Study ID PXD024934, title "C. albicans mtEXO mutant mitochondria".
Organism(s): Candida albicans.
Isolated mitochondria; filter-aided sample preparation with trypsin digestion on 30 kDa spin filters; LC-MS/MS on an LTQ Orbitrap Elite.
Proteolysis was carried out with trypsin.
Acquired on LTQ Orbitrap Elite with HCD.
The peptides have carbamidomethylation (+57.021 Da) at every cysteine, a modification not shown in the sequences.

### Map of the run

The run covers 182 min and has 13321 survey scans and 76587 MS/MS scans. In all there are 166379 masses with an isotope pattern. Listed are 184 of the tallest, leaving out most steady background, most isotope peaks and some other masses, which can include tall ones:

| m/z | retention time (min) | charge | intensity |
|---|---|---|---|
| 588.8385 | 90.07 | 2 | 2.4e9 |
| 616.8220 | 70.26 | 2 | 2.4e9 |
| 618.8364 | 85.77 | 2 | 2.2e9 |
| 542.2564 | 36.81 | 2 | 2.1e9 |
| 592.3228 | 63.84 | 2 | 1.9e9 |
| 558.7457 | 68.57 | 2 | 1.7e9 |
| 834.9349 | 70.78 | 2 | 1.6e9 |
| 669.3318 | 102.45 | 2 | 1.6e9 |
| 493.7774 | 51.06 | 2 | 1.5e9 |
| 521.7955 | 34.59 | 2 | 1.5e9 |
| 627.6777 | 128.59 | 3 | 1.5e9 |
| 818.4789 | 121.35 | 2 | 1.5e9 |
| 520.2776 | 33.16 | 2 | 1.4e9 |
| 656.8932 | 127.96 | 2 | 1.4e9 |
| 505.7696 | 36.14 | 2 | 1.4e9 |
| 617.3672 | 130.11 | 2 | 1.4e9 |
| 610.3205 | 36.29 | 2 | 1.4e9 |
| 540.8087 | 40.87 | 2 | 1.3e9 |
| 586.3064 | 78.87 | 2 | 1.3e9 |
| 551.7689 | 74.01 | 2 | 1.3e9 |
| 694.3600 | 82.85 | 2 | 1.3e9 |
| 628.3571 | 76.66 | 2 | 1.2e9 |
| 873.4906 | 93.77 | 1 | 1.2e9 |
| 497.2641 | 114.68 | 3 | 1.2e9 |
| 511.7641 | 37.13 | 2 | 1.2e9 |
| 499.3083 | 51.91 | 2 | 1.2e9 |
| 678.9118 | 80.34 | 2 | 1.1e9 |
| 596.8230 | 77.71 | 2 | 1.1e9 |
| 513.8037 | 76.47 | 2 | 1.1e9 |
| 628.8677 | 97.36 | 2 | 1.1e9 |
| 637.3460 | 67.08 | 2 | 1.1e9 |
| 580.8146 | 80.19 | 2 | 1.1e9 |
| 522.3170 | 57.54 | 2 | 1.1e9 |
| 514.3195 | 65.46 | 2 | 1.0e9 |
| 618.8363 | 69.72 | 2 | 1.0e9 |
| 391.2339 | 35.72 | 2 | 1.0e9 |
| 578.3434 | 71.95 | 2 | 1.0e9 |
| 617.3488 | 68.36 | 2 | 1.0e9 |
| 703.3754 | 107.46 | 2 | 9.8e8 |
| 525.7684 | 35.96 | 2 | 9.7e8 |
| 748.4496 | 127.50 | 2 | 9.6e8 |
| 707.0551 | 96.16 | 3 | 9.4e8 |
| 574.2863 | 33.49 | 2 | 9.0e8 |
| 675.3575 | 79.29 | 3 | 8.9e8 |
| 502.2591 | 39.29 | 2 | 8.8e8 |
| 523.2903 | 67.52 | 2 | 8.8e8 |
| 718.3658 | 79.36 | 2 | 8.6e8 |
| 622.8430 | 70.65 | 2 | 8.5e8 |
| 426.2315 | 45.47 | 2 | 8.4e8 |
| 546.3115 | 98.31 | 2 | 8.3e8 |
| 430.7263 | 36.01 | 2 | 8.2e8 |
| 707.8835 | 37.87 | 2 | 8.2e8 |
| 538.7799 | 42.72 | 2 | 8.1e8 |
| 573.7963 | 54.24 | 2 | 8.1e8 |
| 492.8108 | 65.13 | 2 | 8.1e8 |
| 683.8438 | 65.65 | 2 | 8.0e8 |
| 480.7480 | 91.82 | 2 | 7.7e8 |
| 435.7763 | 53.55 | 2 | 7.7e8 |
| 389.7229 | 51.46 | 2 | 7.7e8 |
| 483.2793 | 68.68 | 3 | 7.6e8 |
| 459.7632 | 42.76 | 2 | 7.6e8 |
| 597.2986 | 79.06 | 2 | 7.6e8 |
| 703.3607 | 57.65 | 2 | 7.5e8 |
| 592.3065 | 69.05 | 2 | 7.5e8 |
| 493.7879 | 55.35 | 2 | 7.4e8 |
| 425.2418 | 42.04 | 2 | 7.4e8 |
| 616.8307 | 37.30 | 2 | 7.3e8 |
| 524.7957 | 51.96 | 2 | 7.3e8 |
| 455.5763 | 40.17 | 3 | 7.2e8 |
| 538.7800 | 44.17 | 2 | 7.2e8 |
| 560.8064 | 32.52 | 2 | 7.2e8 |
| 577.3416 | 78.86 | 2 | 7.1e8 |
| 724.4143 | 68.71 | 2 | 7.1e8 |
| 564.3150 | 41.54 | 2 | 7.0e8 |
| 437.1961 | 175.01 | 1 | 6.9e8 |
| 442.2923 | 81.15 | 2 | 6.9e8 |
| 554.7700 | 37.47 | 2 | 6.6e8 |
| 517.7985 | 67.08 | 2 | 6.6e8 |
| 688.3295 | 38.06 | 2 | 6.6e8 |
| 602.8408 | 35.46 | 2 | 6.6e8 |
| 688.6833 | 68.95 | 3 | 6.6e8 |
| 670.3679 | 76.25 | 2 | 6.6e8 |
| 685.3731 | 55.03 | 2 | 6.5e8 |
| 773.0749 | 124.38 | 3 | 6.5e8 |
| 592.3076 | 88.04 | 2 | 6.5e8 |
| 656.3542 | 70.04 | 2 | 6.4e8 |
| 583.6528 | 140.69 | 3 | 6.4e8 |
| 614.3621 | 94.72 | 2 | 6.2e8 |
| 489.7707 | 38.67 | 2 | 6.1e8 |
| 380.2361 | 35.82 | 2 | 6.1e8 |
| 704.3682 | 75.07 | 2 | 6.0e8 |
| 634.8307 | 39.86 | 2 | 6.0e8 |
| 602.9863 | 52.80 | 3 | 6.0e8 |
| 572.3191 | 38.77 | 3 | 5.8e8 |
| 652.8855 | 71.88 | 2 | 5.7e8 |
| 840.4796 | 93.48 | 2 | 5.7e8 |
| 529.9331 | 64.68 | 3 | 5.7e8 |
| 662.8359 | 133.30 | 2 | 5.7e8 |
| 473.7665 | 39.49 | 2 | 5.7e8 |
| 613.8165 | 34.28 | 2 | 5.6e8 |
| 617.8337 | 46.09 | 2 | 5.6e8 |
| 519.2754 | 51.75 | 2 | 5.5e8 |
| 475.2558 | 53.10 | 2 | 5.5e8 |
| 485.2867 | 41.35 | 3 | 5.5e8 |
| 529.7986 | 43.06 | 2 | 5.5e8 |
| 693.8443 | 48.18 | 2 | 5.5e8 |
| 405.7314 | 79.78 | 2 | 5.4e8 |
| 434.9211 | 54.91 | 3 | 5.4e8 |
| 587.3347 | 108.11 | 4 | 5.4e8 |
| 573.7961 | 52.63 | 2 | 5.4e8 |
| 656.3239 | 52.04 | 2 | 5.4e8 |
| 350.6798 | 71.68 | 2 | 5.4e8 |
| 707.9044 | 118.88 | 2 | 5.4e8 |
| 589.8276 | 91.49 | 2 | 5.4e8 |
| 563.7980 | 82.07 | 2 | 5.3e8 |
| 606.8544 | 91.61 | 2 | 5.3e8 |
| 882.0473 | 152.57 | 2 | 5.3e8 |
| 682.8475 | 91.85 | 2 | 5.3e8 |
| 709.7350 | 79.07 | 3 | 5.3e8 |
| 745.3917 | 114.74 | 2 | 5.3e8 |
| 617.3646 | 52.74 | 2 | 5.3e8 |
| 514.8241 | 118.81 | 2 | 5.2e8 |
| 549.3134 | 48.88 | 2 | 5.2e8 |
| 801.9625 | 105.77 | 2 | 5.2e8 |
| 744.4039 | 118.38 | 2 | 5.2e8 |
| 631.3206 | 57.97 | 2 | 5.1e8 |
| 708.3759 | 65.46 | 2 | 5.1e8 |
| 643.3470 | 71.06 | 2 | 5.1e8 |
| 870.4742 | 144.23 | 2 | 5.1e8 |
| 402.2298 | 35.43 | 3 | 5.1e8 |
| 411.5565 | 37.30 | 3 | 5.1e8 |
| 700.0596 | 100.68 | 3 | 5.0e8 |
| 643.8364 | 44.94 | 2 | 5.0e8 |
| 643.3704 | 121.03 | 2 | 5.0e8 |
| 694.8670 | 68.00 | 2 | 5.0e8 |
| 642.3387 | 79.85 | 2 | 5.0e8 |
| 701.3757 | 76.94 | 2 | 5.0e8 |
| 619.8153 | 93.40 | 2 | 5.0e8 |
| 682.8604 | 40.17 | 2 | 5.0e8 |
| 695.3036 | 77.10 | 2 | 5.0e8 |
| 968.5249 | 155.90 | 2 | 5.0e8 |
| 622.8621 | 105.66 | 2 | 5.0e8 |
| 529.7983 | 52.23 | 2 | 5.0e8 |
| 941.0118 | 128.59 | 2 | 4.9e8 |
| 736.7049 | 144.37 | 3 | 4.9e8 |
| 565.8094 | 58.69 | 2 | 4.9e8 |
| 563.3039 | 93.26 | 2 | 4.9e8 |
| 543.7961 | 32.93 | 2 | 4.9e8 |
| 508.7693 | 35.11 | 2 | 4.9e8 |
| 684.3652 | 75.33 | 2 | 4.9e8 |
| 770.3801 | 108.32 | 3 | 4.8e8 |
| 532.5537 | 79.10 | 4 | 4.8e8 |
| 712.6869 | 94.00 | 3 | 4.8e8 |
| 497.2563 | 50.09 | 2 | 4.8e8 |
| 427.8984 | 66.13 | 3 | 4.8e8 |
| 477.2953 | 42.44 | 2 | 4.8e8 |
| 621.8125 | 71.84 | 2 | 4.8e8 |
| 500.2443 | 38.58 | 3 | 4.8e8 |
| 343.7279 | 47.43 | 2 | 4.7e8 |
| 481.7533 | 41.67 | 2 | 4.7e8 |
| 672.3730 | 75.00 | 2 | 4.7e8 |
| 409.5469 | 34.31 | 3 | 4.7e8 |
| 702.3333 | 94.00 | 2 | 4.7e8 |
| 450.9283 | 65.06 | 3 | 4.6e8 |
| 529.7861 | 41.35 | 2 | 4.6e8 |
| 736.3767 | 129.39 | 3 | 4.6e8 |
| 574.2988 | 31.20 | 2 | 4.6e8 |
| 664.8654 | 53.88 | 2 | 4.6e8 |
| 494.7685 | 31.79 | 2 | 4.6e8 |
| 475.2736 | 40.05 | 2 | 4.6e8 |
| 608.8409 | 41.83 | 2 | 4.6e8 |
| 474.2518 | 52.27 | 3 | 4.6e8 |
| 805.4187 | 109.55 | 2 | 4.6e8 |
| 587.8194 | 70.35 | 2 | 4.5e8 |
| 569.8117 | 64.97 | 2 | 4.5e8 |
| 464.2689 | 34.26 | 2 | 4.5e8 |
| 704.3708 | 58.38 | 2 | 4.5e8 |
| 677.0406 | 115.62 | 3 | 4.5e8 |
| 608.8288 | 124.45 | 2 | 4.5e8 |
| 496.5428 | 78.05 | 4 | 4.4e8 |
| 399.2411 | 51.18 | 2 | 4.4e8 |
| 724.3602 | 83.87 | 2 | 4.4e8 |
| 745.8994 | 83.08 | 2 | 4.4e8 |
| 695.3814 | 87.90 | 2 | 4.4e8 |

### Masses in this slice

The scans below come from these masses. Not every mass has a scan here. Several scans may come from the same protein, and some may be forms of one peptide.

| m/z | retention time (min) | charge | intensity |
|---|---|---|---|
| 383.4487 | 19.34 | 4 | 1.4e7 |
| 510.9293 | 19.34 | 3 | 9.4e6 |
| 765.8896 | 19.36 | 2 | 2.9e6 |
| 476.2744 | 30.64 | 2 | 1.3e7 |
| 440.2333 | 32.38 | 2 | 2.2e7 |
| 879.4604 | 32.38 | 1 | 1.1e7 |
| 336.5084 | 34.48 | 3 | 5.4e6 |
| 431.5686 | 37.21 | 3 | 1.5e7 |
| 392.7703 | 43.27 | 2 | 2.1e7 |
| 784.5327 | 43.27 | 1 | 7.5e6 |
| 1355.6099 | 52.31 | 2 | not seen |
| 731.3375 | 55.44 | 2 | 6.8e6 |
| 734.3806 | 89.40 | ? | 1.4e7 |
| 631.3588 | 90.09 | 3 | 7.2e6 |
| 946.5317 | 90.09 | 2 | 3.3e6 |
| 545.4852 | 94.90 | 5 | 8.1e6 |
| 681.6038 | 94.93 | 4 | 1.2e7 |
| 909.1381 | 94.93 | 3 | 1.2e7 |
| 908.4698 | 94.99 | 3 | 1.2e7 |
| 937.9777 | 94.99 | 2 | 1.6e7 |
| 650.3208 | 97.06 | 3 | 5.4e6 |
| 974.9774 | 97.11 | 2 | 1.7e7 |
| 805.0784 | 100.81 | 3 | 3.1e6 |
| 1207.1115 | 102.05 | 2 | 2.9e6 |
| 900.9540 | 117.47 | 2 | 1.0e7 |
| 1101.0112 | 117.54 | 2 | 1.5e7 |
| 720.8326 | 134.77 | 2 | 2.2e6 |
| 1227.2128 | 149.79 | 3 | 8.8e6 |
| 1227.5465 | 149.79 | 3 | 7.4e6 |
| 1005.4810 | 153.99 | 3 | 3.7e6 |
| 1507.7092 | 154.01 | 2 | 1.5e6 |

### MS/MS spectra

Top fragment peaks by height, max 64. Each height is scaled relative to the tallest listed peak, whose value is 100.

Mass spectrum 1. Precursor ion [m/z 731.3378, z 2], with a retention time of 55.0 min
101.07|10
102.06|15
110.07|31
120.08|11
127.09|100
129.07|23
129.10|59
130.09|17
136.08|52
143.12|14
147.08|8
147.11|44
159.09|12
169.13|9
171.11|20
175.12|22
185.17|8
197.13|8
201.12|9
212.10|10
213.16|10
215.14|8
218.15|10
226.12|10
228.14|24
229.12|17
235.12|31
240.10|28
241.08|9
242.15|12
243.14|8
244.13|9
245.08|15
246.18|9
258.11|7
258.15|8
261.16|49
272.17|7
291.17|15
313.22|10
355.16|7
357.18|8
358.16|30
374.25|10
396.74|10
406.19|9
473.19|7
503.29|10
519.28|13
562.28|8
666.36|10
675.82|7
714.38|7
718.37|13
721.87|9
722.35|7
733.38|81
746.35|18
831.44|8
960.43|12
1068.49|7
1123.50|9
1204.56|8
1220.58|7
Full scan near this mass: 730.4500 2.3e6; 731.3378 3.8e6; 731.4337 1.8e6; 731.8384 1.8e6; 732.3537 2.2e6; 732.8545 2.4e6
Possible sequences:
#1 EQEDEIDEEVVK 90%
From: Eukaryotic peptide chain release factor GTP-binding subunit (SUP35, O13354)
Fragment annotation: y1 = 147.11; y2 = 246.18; y6 = 718.37; y7 = 831.44; y10 = 1204.56; b2 = 258.11; y1-H2O = 129.10; y1-NH3 = 130.09; b2-H2O = 240.10; b2-NH3 = 241.08; a1 = 102.06; imm Q = 101.07

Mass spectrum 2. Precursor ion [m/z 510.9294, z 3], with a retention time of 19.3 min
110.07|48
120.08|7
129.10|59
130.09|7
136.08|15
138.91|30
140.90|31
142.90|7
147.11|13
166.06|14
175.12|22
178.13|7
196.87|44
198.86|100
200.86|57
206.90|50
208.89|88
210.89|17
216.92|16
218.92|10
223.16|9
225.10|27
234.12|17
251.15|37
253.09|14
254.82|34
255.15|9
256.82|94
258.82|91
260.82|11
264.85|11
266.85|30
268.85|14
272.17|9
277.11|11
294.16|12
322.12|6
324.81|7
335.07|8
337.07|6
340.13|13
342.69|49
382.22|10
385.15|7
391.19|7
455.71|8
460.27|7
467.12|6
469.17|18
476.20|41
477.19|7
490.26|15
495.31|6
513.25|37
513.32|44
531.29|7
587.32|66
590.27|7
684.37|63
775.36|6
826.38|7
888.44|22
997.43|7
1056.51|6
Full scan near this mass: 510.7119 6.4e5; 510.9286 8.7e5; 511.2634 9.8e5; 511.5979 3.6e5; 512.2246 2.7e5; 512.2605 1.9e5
Possible sequences:
#1 LHSHDEKPPVSER 99%
From: Dolichyl-phosphate-mannose--protein mannosyltransferase 1 (PMT1, O74189)
Fragment annotation: y1 = 175.12; y3 = 391.19; y4 = 490.26; y5 = 587.32; y5++ = 294.16; y6 = 684.37; y6++ = 342.69; b2 = 251.15; b5 = 590.27; a2 = 223.16; int. SHD-H2O = 322.12; int. SHD = 340.13; int. SHDE = 469.17; imm H = 110.07

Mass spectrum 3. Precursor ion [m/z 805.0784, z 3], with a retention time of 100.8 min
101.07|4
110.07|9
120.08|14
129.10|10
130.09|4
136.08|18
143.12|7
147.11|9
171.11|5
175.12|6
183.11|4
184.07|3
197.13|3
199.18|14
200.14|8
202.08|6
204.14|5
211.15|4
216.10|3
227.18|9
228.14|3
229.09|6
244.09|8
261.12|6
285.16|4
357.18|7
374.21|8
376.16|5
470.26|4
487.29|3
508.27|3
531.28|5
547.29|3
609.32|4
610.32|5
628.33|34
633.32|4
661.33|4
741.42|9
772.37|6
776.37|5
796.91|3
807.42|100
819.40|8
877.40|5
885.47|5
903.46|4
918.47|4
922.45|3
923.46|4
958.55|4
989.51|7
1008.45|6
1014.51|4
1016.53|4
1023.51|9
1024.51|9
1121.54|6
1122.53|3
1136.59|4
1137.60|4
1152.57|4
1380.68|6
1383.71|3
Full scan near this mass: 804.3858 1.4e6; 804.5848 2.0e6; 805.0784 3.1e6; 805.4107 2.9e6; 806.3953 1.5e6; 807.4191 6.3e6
Possible sequences:
#1 ALTHWYIETNENSILPPSEAK 90%
From: Dolichyl-phosphate-mannose--protein mannosyltransferase 1 (PMT1, O74189)
Fragment annotation: y1 = 147.11; y5 = 531.28; y6 = 628.33; y7 = 741.42; b5 = 609.32; b6 = 772.37; b7 = 885.47; b8 = 1014.51; y1-H2O = 129.10; y1-NH3 = 130.09; y2-H2O = 200.14; y6-H2O = 610.32; imm H = 110.07; imm Y = 136.08

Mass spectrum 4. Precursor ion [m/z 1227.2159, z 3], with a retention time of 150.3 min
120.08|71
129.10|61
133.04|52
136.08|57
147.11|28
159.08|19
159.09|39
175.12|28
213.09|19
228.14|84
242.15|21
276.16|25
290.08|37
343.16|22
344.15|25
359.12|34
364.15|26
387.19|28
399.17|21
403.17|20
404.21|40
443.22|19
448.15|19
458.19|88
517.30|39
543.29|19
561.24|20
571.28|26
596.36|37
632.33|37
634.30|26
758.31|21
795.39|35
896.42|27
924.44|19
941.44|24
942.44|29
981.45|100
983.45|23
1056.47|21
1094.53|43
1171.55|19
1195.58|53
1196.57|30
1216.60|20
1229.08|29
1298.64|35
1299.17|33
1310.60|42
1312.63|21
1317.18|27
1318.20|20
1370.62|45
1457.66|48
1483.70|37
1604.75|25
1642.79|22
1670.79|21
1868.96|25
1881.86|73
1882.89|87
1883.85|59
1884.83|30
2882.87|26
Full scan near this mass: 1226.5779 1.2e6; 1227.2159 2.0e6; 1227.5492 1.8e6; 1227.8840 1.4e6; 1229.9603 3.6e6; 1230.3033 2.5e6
Possible sequences:
#1 ASCELTKPFSGWDYNCGTFFDTLGEYDIQEK via the M+1 peak 95%
From: Dolichyl-phosphate-mannose--protein mannosyltransferase 1 (PMT1, O74189)
Fragment annotation: y1 = 147.11; y2 = 276.16; y3 = 404.21; y4 = 517.30; y5 = 632.33; y6 = 795.39; y7 = 924.44; y8 = 981.45; y9 = 1094.53; y10 = 1195.58; y11 = 1310.60; y12 = 1457.66; y13 = 1604.75; b4 = 448.15; b5 = 561.24; y1-H2O = 129.10; y3-NH3 = 387.19; int. FDT = 364.15; imm F = 120.08; imm C(cam) = 133.04; imm Y = 136.08; imm W = 159.09

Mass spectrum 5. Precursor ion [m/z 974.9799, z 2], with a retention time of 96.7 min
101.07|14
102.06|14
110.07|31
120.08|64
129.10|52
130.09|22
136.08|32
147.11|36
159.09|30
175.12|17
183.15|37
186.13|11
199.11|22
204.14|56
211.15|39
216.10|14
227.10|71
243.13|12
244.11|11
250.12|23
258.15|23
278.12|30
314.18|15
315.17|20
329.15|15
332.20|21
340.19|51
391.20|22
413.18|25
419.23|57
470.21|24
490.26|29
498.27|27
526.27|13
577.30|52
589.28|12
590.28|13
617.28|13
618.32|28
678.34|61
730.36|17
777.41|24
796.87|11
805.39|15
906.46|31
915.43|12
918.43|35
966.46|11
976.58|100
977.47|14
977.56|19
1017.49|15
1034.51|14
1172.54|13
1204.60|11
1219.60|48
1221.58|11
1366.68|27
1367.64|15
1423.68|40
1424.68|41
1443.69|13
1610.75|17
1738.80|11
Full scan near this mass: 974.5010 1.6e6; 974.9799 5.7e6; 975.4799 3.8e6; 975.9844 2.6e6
Possible sequences:
#1 LPEWGFGQQEVTSASQGK 99%
From: Dolichyl-phosphate-mannose--protein mannosyltransferase 1 (PMT1, O74189)
Fragment annotation: y1 = 147.11; y2 = 204.14; y3 = 332.20; y4 = 419.23; y5 = 490.26; y6 = 577.30; y7 = 678.34; y8 = 777.41; y9 = 906.46; y10 = 1034.51; y12 = 1219.60; y13 = 1366.68; y14 = 1423.68; y15++ = 805.39; y16 = 1738.80; y17++ = 918.43; b2 = 211.15; b3 = 340.19; b4 = 526.27; b6 = 730.36; b8 = 915.43; b10 = 1172.54; y1-H2O = 129.10; y1-NH3 = 130.09; y2-H2O = 186.13; y3-H2O = 314.18; y3-NH3 = 315.17; y10-NH3 = 1017.49; y15-NH3++ = 796.87; a2 = 183.15; a4 = 498.27; parent-NH3++ = 966.46; int. PE-CO = 199.11; int. SQ = 216.10; int. PE = 227.10; int. WG = 244.11; int. PEW = 413.18; int. PEWG = 470.21; int. PEWGF = 617.28; imm Q = 101.07; imm E = 102.06; imm F = 120.08; imm W = 159.09; y14 M+1 = 1424.68

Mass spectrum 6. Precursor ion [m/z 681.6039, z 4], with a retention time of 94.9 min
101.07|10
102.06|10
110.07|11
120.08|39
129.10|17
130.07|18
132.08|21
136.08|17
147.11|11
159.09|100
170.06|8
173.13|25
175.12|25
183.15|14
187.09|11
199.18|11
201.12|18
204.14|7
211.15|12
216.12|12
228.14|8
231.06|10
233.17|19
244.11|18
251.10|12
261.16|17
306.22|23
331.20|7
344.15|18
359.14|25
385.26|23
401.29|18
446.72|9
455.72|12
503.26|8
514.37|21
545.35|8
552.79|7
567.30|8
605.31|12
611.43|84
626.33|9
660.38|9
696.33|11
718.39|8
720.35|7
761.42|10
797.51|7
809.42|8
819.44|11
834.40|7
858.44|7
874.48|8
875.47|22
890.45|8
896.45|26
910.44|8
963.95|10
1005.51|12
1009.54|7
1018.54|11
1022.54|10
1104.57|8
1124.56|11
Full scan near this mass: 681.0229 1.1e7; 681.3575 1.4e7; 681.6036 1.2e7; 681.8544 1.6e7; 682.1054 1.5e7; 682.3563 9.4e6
Possible sequences:
#1 INQGLTSHHHWQSSPSEWPLLLR 90%
From: Dolichyl-phosphate-mannose--protein mannosyltransferase 1 (PMT1, O74189)
Fragment annotation: y1 = 175.12; y3 = 401.29; y4 = 514.37; y5 = 611.43; y5++ = 306.22; y6 = 797.51; y16++ = 1005.51; b2 = 228.14; b12++ = 720.35; b17++ = 963.95; imm Q = 101.07; imm E = 102.06; imm H = 110.07; imm W = 159.09
Probable second peptide in the scan: KESHGLGNSIAQTIGNWTK (3+), giving y1 = 147.11; y5 = 605.31; y6 = 718.39; y7 = 819.44; b9 = 910.44; y9 = 1018.54

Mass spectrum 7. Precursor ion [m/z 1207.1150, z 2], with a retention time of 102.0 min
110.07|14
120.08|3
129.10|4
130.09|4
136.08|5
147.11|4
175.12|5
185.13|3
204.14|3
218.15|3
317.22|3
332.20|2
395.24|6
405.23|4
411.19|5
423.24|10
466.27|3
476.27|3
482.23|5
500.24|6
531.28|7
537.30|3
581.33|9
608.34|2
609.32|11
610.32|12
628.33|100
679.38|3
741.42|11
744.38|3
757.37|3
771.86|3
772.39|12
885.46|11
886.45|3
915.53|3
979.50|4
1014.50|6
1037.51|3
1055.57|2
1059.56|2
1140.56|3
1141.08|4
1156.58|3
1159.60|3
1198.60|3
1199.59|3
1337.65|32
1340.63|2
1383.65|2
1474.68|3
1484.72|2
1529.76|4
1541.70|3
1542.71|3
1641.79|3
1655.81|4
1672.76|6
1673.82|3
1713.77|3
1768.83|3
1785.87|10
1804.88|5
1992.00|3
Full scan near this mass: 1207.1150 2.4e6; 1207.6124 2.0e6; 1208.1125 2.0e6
The same neutral mass as scan 3, at another charge. Recurring here: that scan's b5, b6, b7, b8, y1, y5, y6 and y7.
Possible sequences:
#1 ALTHWYIETNENSILPPSEAK 99%
From: Dolichyl-phosphate-mannose--protein mannosyltransferase 1 (PMT1, O74189)
Fragment annotation: y1 = 147.11; y2 = 218.15; y5 = 531.28; y6 = 628.33; y7 = 741.42; y10 = 1055.57; y16 = 1804.88; b2 = 185.13; b4 = 423.24; b5 = 609.32; b6 = 772.39; b7 = 885.46; b8 = 1014.50; b15 = 1785.87; y1-H2O = 129.10; y1-NH3 = 130.09; y6-H2O = 610.32; b4-H2O = 405.23; b11-H2O = 1340.63; b13-H2O = 1541.70; b13-NH3 = 1542.71; b13-NH3++ = 771.86; b14-NH3 = 1655.81; b15-NH3 = 1768.83; a5 = 581.33; parent-NH3++ = 1198.60; int. PPSE = 411.19; int. PPSEA = 482.23; imm H = 110.07; imm Y = 136.08

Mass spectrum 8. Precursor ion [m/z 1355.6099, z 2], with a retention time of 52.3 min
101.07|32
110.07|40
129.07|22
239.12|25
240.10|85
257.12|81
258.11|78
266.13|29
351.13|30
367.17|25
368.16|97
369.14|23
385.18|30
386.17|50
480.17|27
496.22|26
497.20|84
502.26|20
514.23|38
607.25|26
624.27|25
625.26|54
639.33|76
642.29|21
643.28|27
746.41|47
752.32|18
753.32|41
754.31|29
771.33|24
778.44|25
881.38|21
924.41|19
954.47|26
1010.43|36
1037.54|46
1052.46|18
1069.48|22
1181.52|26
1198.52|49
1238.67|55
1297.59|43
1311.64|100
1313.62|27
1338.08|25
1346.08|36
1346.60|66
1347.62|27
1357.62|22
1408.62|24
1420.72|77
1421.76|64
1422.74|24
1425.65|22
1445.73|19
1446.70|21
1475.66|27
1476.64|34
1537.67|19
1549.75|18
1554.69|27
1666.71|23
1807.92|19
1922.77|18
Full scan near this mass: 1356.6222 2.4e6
Possible sequences:
#1 QQQEQQQEQEQVEDESVHQVQQ via the M+1 peak 95%
From: Dolichyl-phosphate-mannose--protein mannosyltransferase 1 (PMT1, O74189)
Fragment annotation: y4 = 502.26; y5 = 639.33; y8 = 954.47; y9 = 1069.48; y10 = 1198.52; y11 = 1297.59; y12 = 1425.65; y13 = 1554.69; b2 = 257.12; b3 = 385.18; b4 = 514.23; b5 = 642.29; y1-H2O = 129.07; y2-NH3 = 258.11; y9-NH3 = 1052.46; y10-NH3 = 1181.52; y12-NH3 = 1408.62; y13-NH3 = 1537.67; b2-H2O = 239.12; b2-NH3 = 240.10; b3-H2O = 367.17; b3-NH3 = 368.16; b4-H2O = 496.22; b4-NH3 = 497.20; b5-H2O = 624.27; b5-NH3 = 625.26; b6-H2O = 752.32; b6-NH3 = 753.32; b7-NH3 = 881.38; b8-NH3 = 1010.43; a1 = 101.07; parent-H2O++ = 1346.08; parent-NH3++ = 1346.60; int. HQ = 266.13; int. QQE = 386.17; imm H = 110.07

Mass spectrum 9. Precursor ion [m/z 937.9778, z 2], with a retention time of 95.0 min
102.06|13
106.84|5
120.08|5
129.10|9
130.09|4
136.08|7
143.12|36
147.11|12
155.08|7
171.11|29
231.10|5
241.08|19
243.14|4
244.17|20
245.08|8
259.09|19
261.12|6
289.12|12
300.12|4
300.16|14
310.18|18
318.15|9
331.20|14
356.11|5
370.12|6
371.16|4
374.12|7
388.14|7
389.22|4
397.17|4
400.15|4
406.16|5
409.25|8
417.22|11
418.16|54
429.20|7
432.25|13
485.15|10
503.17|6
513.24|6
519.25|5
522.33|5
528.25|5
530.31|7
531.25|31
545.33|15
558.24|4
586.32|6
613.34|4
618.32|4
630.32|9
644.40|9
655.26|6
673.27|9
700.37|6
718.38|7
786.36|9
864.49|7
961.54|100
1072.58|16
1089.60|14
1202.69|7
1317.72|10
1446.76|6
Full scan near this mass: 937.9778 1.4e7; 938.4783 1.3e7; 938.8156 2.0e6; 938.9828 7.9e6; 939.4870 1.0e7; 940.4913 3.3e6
Possible sequences:
#1 GIEEEDLQPGYVLTSPK 99%
From: Eukaryotic peptide chain release factor GTP-binding subunit (SUP35, O13354)
Fragment annotation: y1 = 147.11; y2 = 244.17; y3 = 331.20; y4 = 432.25; y5 = 545.33; y6 = 644.40; y8 = 864.49; y9 = 961.54; y10 = 1089.60; y11 = 1202.69; y12 = 1317.72; y13 = 1446.76; b2 = 171.11; b3 = 300.16; b4 = 429.20; b5 = 558.24; b6 = 673.27; b7 = 786.36; y1-H2O = 129.10; y1-NH3 = 130.09; y10-NH3 = 1072.58; b6-H2O = 655.26; a2 = 143.12; int. PG = 155.08; int. EE-CO = 231.10; int. EE-H2O = 241.08; int. IE = 243.14; int. ED = 245.08; int. EE = 259.09; int. PGY = 318.15; int. EED-H2O = 356.11; int. EEE-H2O = 370.12; int. EED = 374.12; int. EEE = 388.14; int. PGYV = 417.22; int. EEED = 503.17; imm E = 102.06; imm Y = 136.08

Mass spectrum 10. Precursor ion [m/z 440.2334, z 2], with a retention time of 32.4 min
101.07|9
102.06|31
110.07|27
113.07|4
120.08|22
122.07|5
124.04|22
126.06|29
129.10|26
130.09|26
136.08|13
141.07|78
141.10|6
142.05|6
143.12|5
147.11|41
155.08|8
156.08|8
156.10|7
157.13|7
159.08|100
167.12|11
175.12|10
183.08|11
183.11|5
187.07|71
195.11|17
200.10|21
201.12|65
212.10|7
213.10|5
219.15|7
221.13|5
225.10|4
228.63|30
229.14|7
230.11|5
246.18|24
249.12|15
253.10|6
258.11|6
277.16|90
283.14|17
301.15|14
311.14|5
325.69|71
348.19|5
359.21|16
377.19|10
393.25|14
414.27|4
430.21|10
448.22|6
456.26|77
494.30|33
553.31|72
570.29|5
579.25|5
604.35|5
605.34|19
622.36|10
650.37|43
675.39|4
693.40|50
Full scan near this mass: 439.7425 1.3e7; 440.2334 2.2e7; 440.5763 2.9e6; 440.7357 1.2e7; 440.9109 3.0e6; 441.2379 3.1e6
Possible sequences:
#1 GEAQTFVK 99%
From: Dolichyl-phosphate-mannose--protein mannosyltransferase 1 (PMT1, O74189)
Fragment annotation: y1 = 147.11; y2 = 246.18; y3 = 393.25; y4 = 494.30; y5 = 622.36; y6 = 693.40; b2 = 187.07; b3 = 258.11; y1-H2O = 129.10; y1-NH3 = 130.09; y5-H2O = 604.35; y5-NH3 = 605.34; y6-H2O = 675.39; a2 = 159.08; a3 = 230.11; int. AQT-H2O = 283.14; int. AQT = 301.15; int. TFV = 348.19; int. AQTF = 448.22; imm Q = 101.07; imm E = 102.06; imm F = 120.08

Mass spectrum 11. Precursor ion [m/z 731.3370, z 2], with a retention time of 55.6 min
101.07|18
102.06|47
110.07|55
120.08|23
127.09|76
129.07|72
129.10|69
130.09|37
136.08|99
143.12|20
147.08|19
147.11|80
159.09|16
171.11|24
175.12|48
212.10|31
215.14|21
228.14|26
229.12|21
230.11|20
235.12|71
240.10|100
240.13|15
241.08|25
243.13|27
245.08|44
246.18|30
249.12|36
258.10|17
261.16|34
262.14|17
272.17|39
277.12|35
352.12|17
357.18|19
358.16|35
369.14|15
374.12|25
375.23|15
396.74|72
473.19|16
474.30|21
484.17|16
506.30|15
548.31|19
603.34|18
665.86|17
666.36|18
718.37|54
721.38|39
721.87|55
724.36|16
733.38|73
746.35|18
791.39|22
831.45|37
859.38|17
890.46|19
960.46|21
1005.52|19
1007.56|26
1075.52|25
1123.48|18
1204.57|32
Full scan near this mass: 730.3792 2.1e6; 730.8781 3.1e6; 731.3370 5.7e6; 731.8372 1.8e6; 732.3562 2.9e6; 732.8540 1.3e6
Same precursor as scan 1. Recurring here: that scan's y1, y2, y6, y7 and y10.
Possible sequences:
#1 EQEDEIDEEVVK 99%
From: Eukaryotic peptide chain release factor GTP-binding subunit (SUP35, O13354)
Fragment annotation: y1 = 147.11; y2 = 246.18; y4 = 474.30; y5 = 603.34; y6 = 718.37; y7 = 831.45; y9 = 1075.52; y10 = 1204.57; y1-H2O = 129.10; y1-NH3 = 130.09; b2-H2O = 240.10; b2-NH3 = 241.08; b3-H2O = 369.14; b4-H2O = 484.17; a1 = 102.06; a2 = 230.11; int. EDE = 374.12; imm Q = 101.07

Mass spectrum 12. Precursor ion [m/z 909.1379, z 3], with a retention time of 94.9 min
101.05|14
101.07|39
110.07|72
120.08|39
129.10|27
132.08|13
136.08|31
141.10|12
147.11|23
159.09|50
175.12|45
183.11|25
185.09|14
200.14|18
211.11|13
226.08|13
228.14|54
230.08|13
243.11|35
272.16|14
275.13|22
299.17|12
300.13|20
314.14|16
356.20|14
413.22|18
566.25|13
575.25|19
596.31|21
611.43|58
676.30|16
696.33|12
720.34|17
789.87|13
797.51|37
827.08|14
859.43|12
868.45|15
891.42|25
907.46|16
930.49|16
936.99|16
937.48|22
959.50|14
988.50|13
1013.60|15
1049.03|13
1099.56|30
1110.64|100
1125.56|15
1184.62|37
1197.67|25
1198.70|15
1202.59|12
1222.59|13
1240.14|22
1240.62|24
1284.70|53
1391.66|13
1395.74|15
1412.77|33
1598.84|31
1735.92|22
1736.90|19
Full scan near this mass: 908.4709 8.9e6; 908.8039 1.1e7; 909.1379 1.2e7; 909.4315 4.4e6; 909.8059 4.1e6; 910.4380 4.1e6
Possible sequences:
#1 INQGLTSHHHWQSSPSEWPLLLR via the M+2 peak 99%
From: Dolichyl-phosphate-mannose--protein mannosyltransferase 1 (PMT1, O74189)
Fragment annotation: y1 = 175.12; y5 = 611.43; y6 = 797.51; y8 = 1013.60; y9 = 1110.64; y10 = 1197.67; y11 = 1284.70; y12 = 1412.77; y13 = 1598.84; y14 = 1735.92; y14++ = 868.45; y15++ = 936.99; y17++ = 1049.03; y18++ = 1099.56; y20++ = 1184.62; b2 = 228.14; b3 = 356.20; b4 = 413.22; b9 = 988.50; b10 = 1125.56; y12-NH3 = 1395.74; y21-NH3++ = 1240.14; b2-NH3 = 211.11; a2 = 200.14; int. SP = 185.09; int. NQ = 243.11; int. GLT = 272.16; int. HH = 275.13; int. QGL = 299.17; int. NQG = 300.13; int. PSE = 314.14; imm Q = 101.07; imm H = 110.07; imm W = 159.09; y15++ M+1 = 937.48

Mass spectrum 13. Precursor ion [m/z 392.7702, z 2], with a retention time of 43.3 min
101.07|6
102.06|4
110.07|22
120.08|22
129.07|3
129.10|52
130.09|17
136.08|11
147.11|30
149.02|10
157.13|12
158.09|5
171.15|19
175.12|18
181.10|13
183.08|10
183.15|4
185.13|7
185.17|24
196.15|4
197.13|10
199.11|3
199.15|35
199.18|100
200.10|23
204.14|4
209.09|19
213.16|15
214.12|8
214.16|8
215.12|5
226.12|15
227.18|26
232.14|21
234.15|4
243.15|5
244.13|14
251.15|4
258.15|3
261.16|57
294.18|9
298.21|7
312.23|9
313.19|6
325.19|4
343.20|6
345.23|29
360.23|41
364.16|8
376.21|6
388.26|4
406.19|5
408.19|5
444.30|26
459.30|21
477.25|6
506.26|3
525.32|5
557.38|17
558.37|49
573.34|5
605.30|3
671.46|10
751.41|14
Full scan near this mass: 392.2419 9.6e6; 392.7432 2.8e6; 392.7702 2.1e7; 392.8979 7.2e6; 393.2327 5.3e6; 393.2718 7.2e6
Possible sequences:
#1 IIVVVNK 99%
From: Eukaryotic peptide chain release factor GTP-binding subunit (SUP35, O13354)
Fragment annotation: y1 = 147.11; y2 = 261.16; y3 = 360.23; y4 = 459.30; y5 = 558.37; y6 = 671.46; b2 = 227.18; y1-H2O = 129.10; y1-NH3 = 130.09; y2-H2O = 243.15; y2-NH3 = 244.13; y3-NH3 = 343.20; a2 = 199.18; int. VVV = 298.21; int. IVV = 312.23
Probable second peptide in the scan: IAQLPEHLQK (3+), giving b2 = 185.13; b3 = 313.19; y3 = 388.26; y4 = 525.32; y6 = 751.41

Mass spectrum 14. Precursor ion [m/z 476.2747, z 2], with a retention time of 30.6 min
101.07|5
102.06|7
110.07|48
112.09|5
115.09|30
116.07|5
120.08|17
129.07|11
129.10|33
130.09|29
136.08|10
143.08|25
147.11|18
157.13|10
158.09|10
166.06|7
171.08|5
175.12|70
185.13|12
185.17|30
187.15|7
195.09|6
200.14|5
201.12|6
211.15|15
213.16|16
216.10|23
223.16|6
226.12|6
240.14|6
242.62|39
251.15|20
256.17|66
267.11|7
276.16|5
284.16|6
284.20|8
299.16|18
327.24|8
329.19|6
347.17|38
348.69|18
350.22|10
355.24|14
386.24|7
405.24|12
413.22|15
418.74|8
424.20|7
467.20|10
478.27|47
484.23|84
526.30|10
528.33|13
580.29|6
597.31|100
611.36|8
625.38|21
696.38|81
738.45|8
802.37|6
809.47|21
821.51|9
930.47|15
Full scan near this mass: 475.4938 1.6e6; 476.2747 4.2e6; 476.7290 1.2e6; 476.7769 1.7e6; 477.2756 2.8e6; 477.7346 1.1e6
Possible sequences:
#1 AAIVLHGDR 99%
From: Pho86p (PHO86, A0A1D8PI08)
Fragment annotation: y1 = 175.12; y3 = 347.17; y4 = 484.23; y4++ = 242.62; y5 = 597.31; y5++ = 299.16; y6 = 696.38; y6++ = 348.69; y7 = 809.47; y7++ = 405.24; b2 = 143.08; b3 = 256.17; b4 = 355.24; y1-NH3 = 158.09; y4-NH3 = 467.20; y5-NH3 = 580.29; a2 = 115.09; a4 = 327.24; int. AI-CO = 157.13; int. AI = 185.13; int. IV-CO = 185.17; int. HG = 195.09; int. IV = 213.16; int. LH-CO = 223.16; int. LH = 251.15; int. AIV = 284.20; int. VLH = 350.22; imm H = 110.07; imm R-NH3 = 112.09

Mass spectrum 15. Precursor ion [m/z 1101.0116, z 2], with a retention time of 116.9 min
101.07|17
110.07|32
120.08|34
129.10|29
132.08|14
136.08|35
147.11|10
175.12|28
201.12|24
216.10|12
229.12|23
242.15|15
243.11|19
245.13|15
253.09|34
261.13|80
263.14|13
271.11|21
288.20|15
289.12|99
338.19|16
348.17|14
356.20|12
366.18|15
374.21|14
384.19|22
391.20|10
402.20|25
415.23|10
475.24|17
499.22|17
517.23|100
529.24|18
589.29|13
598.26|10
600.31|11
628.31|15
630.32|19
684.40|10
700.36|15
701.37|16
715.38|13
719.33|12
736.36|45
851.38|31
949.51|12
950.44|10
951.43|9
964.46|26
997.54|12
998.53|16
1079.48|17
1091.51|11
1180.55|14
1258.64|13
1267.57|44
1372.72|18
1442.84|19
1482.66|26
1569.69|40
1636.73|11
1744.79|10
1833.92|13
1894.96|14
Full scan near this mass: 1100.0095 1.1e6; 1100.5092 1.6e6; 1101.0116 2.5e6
Possible sequences: unassigned

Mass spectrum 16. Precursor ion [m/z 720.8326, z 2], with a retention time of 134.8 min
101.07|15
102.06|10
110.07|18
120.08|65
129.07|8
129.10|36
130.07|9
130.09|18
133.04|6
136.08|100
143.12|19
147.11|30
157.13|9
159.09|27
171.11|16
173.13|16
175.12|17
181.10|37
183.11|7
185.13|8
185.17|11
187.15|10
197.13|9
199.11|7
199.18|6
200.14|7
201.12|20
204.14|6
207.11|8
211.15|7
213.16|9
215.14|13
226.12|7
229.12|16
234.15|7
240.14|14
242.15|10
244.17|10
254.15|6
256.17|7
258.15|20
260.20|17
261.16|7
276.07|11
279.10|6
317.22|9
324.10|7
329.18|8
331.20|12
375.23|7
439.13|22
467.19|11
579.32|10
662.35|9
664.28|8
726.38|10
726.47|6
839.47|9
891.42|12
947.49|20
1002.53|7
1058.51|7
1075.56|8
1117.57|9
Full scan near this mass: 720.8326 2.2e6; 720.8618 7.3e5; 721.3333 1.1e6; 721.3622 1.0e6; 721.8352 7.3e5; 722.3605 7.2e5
Possible sequences:
#1 YCDYIFGFDIK 99%
From: Pho86p (PHO86, A0A1D8PI08)
Fragment annotation: y1 = 147.11; y2 = 260.20; y3 = 375.23; y5 = 579.32; y6 = 726.38; y7 = 839.47; y8 = 1002.53; y9 = 1117.57; b2 = 324.10; b3 = 439.13; y1-H2O = 129.10; y1-NH3 = 130.09; int. FGFD = 467.19; imm F = 120.08; imm C(cam) = 133.04; imm Y = 136.08

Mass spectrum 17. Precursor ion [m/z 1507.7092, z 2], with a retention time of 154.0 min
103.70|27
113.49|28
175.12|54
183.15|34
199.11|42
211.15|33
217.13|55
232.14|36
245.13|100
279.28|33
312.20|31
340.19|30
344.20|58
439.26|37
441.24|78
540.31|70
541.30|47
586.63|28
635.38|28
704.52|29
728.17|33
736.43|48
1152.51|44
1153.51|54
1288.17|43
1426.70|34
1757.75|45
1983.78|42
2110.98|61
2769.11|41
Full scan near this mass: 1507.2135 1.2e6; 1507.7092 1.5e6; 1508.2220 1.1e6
Possible sequences:
#1 TPIEVLTIFNETEQ[Deamidated]ECDTAFSGEQVR 30%
#2 TPIEVLTIFNETEQECDTAFSGEQ[Deamidated]VR 20%
From: Eukaryotic peptide chain release factor GTP-binding subunit (SUP35, O13354), if the peptide is right
Fragment annotation (top candidate): y1 = 175.12; y15 = 1757.75; b2 = 199.11; b3 = 312.20; b4 = 441.24; b5 = 540.31; y17-NH3 = 1983.78; b6-H2O = 635.38; b7-H2O = 736.43; int. PIE = 340.19; int. PIEV = 439.26

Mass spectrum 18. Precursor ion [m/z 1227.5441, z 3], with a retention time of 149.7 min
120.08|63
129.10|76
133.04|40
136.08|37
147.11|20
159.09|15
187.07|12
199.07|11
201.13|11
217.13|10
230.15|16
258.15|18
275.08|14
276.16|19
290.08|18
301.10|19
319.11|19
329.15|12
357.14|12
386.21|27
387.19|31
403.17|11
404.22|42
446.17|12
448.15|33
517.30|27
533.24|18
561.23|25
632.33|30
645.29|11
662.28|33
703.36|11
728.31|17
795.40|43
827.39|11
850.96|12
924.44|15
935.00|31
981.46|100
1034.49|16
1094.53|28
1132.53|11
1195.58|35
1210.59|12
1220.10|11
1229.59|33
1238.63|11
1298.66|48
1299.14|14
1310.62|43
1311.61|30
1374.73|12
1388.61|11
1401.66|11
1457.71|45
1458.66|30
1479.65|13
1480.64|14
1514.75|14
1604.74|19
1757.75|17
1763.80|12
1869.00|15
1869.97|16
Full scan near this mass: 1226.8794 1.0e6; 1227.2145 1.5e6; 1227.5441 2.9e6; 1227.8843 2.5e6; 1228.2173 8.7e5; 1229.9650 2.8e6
Possible sequences:
#1 ASCELTKPFSGWDYN[Deamidated]CGTFFDTLGEYDIQEK via the M+1 peak 70%
#2 ASCELTKPFSGWDYNCGTFFDTLGEYDIQEK via the M+2 peak 20%
From: Dolichyl-phosphate-mannose--protein mannosyltransferase 1 (PMT1, O74189)
Fragment annotation (top candidate): y1 = 147.11; y2 = 276.16; y3 = 404.22; y4 = 517.30; y5 = 632.33; y6 = 795.40; y7 = 924.44; y8 = 981.46; y9 = 1094.53; y10 = 1195.58; y11 = 1310.62; y12 = 1457.71; y13 = 1604.74; b3 = 319.11; b4 = 448.15; b5 = 561.23; b6 = 662.28; b9 = 1034.49; b13 = 1479.65; b15 = 1757.75; y1-H2O = 129.10; y2-H2O = 258.15; y3-H2O = 386.21; y3-NH3 = 387.19; b3-H2O = 301.10; a5 = 533.24; int. GE = 187.07; int. TK = 230.15; int. CE = 290.08; int. CEL = 403.17; int. SGWD = 446.17; imm F = 120.08; imm C(cam) = 133.04; imm Y = 136.08; imm W = 159.09; b13 M+1 = 1480.64

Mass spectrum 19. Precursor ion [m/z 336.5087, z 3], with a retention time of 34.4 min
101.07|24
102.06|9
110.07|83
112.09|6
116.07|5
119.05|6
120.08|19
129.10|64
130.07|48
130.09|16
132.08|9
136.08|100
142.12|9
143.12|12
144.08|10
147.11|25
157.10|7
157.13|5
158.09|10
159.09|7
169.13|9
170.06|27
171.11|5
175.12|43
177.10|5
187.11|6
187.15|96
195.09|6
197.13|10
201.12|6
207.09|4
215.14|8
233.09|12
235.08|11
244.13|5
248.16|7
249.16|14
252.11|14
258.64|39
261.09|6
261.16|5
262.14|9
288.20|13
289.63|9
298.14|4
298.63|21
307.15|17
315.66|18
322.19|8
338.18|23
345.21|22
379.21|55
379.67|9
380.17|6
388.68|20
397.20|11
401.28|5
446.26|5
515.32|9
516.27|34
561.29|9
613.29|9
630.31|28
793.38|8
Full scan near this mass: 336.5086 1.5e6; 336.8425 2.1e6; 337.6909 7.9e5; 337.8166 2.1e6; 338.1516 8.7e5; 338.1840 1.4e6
Possible sequences:
#1 TLYNHGFR 99%
From: Pho86p (PHO86, A0A1D8PI08)
Fragment annotation: y1 = 175.12; y2 = 322.19; y3 = 379.21; y4 = 516.27; y4++ = 258.64; y5 = 630.31; y5++ = 315.66; y6 = 793.38; y6++ = 397.20; b2 = 215.14; y1-NH3 = 158.09; y5-NH3 = 613.29; y5-NH3++ = 307.15; y6-NH3++ = 388.68; b2-H2O = 197.13; a2 = 187.15; int. HG = 195.09; int. NH = 252.11; imm H = 110.07; imm R-NH3 = 112.09; imm F = 120.08; imm Y = 136.08

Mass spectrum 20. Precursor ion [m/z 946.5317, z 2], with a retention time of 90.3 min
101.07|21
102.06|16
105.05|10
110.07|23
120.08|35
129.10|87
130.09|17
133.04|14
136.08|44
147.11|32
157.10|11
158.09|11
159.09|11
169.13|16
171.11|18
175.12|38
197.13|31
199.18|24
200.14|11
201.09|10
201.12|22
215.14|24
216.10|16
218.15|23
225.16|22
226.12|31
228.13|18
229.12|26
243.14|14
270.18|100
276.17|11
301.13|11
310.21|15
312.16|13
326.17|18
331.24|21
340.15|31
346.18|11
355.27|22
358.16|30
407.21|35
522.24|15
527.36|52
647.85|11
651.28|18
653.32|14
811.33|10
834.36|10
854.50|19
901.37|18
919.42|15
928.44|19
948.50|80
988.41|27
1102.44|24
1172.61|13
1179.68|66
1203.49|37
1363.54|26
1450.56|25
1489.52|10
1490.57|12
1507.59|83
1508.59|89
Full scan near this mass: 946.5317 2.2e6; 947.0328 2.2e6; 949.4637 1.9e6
Possible sequences:
#1 EIDLNKPLDANAAPVLAK 90%
From: Pho86p (PHO86, A0A1D8PI08)
Fragment annotation: y1 = 147.11; y2 = 218.15; y3 = 331.24; y5 = 527.36; y9 = 854.50; y12 = 1179.68; b3 = 358.16; y1-H2O = 129.10; y1-NH3 = 130.09; y2-H2O = 200.14; y2-NH3 = 201.12; b3-H2O = 340.15; a1 = 102.06; a2 = 215.14; int. PVL = 310.21; int. PLD = 326.17

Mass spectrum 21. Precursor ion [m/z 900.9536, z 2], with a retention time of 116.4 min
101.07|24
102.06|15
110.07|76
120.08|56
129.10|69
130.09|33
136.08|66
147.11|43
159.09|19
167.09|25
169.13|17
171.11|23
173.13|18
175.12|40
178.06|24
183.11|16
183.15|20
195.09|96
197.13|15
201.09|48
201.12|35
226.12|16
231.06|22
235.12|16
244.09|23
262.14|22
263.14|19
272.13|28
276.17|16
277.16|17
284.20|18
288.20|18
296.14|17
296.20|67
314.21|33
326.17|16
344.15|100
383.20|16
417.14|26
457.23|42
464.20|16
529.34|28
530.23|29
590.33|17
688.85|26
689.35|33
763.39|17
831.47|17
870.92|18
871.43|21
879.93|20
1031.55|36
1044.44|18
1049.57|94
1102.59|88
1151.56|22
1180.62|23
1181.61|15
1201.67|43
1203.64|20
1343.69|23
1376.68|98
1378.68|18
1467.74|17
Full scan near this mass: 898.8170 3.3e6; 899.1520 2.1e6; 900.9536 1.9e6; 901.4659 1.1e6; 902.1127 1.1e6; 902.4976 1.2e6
Possible sequences:
#1 DDIIYMPVSGYTGAGLK via the M+1 peak 90%
From: Eukaryotic peptide chain release factor GTP-binding subunit (SUP35, O13354)
Fragment annotation: y1 = 147.11; y11 = 1049.57; y12 = 1180.62; y13 = 1343.69; b2 = 231.06; b3 = 344.15; b4 = 457.23; y1-H2O = 129.10; y1-NH3 = 130.09; y11-H2O = 1031.55; imm Y = 136.08

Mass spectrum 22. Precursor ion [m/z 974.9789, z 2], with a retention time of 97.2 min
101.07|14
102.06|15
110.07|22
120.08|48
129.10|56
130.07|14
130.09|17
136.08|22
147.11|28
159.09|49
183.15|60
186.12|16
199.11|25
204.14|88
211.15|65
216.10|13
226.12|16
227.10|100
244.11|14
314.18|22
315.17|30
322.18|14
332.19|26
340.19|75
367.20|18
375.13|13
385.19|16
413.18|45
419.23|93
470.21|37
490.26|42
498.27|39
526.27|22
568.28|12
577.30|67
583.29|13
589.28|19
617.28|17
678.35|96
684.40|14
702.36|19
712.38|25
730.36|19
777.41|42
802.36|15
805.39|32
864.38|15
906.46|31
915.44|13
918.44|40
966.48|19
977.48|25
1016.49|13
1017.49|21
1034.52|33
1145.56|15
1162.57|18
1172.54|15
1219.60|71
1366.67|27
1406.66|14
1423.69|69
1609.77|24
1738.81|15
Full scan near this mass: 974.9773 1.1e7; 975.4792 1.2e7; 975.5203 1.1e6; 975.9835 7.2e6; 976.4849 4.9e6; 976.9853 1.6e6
Same precursor as scan 5. Recurring here: that scan's y9, y10, y12, y13, y14, y15++, y16 and y17++.
Possible sequences:
#1 LPEWGFGQQEVTSASQGK 99%
From: Dolichyl-phosphate-mannose--protein mannosyltransferase 1 (PMT1, O74189)
Fragment annotation: y1 = 147.11; y2 = 204.14; y3 = 332.19; y4 = 419.23; y5 = 490.26; y6 = 577.30; y7 = 678.35; y8 = 777.41; y9 = 906.46; y10 = 1034.52; y11 = 1162.57; y12 = 1219.60; y13 = 1366.67; y14 = 1423.69; y15 = 1609.77; y15++ = 805.39; y16 = 1738.81; y17++ = 918.44; b2 = 211.15; b3 = 340.19; b4 = 526.27; b5 = 583.29; b6 = 730.36; b8 = 915.44; b10 = 1172.54; y1-H2O = 129.10; y1-NH3 = 130.09; y2-H2O = 186.12; y3-H2O = 314.18; y3-NH3 = 315.17; y10-NH3 = 1017.49; y11-NH3 = 1145.56; y14-NH3 = 1406.66; b3-H2O = 322.18; a2 = 183.15; a4 = 498.27; a6 = 702.36; int. PE-CO = 199.11; int. SQ = 216.10; int. PE = 227.10; int. WG = 244.11; int. PEW = 413.18; int. PEWG = 470.21; int. PEWGF = 617.28; imm Q = 101.07; imm E = 102.06; imm F = 120.08; imm W = 159.09

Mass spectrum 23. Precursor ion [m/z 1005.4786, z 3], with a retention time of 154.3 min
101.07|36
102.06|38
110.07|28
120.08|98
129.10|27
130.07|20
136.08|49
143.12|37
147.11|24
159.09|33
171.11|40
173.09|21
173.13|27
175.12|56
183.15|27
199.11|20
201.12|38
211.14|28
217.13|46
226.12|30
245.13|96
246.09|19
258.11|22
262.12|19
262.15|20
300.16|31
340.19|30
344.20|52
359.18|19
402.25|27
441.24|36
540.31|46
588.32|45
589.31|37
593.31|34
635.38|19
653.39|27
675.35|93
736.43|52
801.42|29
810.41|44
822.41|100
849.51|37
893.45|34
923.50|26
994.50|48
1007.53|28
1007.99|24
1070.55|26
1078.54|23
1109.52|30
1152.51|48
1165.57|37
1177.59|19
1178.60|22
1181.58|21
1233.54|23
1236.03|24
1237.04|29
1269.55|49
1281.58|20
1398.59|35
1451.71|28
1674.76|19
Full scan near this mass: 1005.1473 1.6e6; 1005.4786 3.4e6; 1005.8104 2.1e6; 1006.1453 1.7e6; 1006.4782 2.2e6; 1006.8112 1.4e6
Possible sequences:
#1 TPIEVLTIFNETEQECDTAFSGEQVR via the M+1 peak 85%
#2 TPIEVLTIFN[Deamidated]ETEQECDTAFSGEQVR 10%
From: Eukaryotic peptide chain release factor GTP-binding subunit (SUP35, O13354)
Fragment annotation (top candidate): y1 = 175.12; y3 = 402.25; y5 = 588.32; y6 = 675.35; y7 = 822.41; y8 = 893.45; y9 = 994.50; y10 = 1109.52; y11 = 1269.55; y12 = 1398.59; b2 = 199.11; b4 = 441.24; b5 = 540.31; b6 = 653.39; b6-H2O = 635.38; b7-H2O = 736.43; b8-H2O = 849.51; a2 = 171.11; int. PIE = 340.19; imm Q = 101.07; imm E = 102.06; imm F = 120.08

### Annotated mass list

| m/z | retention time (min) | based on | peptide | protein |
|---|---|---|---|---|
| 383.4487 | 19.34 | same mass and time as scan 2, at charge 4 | LHSHDEKPPVSER | PMT1 |
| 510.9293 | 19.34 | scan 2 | LHSHDEKPPVSER | PMT1 |
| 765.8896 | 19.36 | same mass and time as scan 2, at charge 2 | LHSHDEKPPVSER | PMT1 |
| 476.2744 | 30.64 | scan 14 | AAIVLHGDR | PHO86 |
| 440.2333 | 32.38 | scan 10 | GEAQTFVK | PMT1 |
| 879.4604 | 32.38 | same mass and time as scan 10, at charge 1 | GEAQTFVK | PMT1 |
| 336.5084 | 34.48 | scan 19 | TLYNHGFR | PHO86 |
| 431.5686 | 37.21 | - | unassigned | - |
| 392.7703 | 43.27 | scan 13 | IIVVVNK | SUP35 |
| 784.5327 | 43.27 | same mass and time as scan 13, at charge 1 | IIVVVNK | SUP35 |
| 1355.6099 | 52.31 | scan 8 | QQQEQQQEQEQVEDESVHQVQQ via the M+1 peak | PMT1 |
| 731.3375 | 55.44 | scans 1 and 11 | EQEDEIDEEVVK | SUP35 |
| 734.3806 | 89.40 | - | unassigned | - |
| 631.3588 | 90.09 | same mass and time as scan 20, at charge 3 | EIDLNKPLDANAAPVLAK | PHO86 |
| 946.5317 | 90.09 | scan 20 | EIDLNKPLDANAAPVLAK | PHO86 |
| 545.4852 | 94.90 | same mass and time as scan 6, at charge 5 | INQGLTSHHHWQSSPSEWPLLLR | PMT1 |
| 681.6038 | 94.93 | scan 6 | INQGLTSHHHWQSSPSEWPLLLR | PMT1 |
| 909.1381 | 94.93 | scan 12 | INQGLTSHHHWQSSPSEWPLLLR via the M+2 peak | PMT1 |
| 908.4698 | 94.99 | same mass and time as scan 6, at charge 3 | INQGLTSHHHWQSSPSEWPLLLR | PMT1 |
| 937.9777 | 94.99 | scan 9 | GIEEEDLQPGYVLTSPK | SUP35 |
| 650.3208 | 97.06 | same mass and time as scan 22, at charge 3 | LPEWGFGQQEVTSASQGK | PMT1 |
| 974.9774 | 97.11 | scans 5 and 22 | LPEWGFGQQEVTSASQGK | PMT1 |
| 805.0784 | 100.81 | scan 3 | ALTHWYIETNENSILPPSEAK | PMT1 |
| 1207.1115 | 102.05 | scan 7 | ALTHWYIETNENSILPPSEAK | PMT1 |
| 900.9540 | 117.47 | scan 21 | DDIIYMPVSGYTGAGLK via the M+1 peak | SUP35 |
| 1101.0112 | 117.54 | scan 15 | unassigned | - |
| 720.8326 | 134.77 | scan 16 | YCDYIFGFDIK | PHO86 |
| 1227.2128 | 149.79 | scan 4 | ASCELTKPFSGWDYNCGTFFDTLGEYDIQEK via the M+1 peak | PMT1 |
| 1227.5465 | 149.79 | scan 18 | ASCELTKPFSGWDYN[Deamidated]CGTFFDTLGEYDIQEK via the M+1 peak (uncertain) | PMT1 |
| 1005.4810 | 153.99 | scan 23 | TPIEVLTIFNETEQECDTAFSGEQVR via the M+1 peak | SUP35 |
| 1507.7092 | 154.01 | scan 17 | TPIEVLTIFNETEQ[Deamidated]ECDTAFSGEQVR (only a guess) | SUP35, if the peptide is right |

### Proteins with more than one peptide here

- Scans 1, 9, 11, 13, 21 and 23: 5 peptides of Eukaryotic peptide chain release factor GTP-binding subunit (SUP35, O13354). These scans cover residues 273-284, 433-439, 471-487, 558-583 and 588-604 of its 715 residues. Scan 17 may belong here too.
- Scans 2, 3, 4, 5, 6, 7, 8, 10, 12, 18 and 22: 7 peptides of Dolichyl-phosphate-mannose--protein mannosyltransferase 1 (PMT1, O74189). These scans cover residues 423-435, 469-476, 500-517, 519-539, 562-584, 734-764 and 856-877 of its 877 residues.
- Scans 14, 16, 19 and 20: 4 peptides of Pho86p (PHO86, A0A1D8PI08). These scans cover residues 6-23, 33-41, 140-150 and 265-272 of its 335 residues.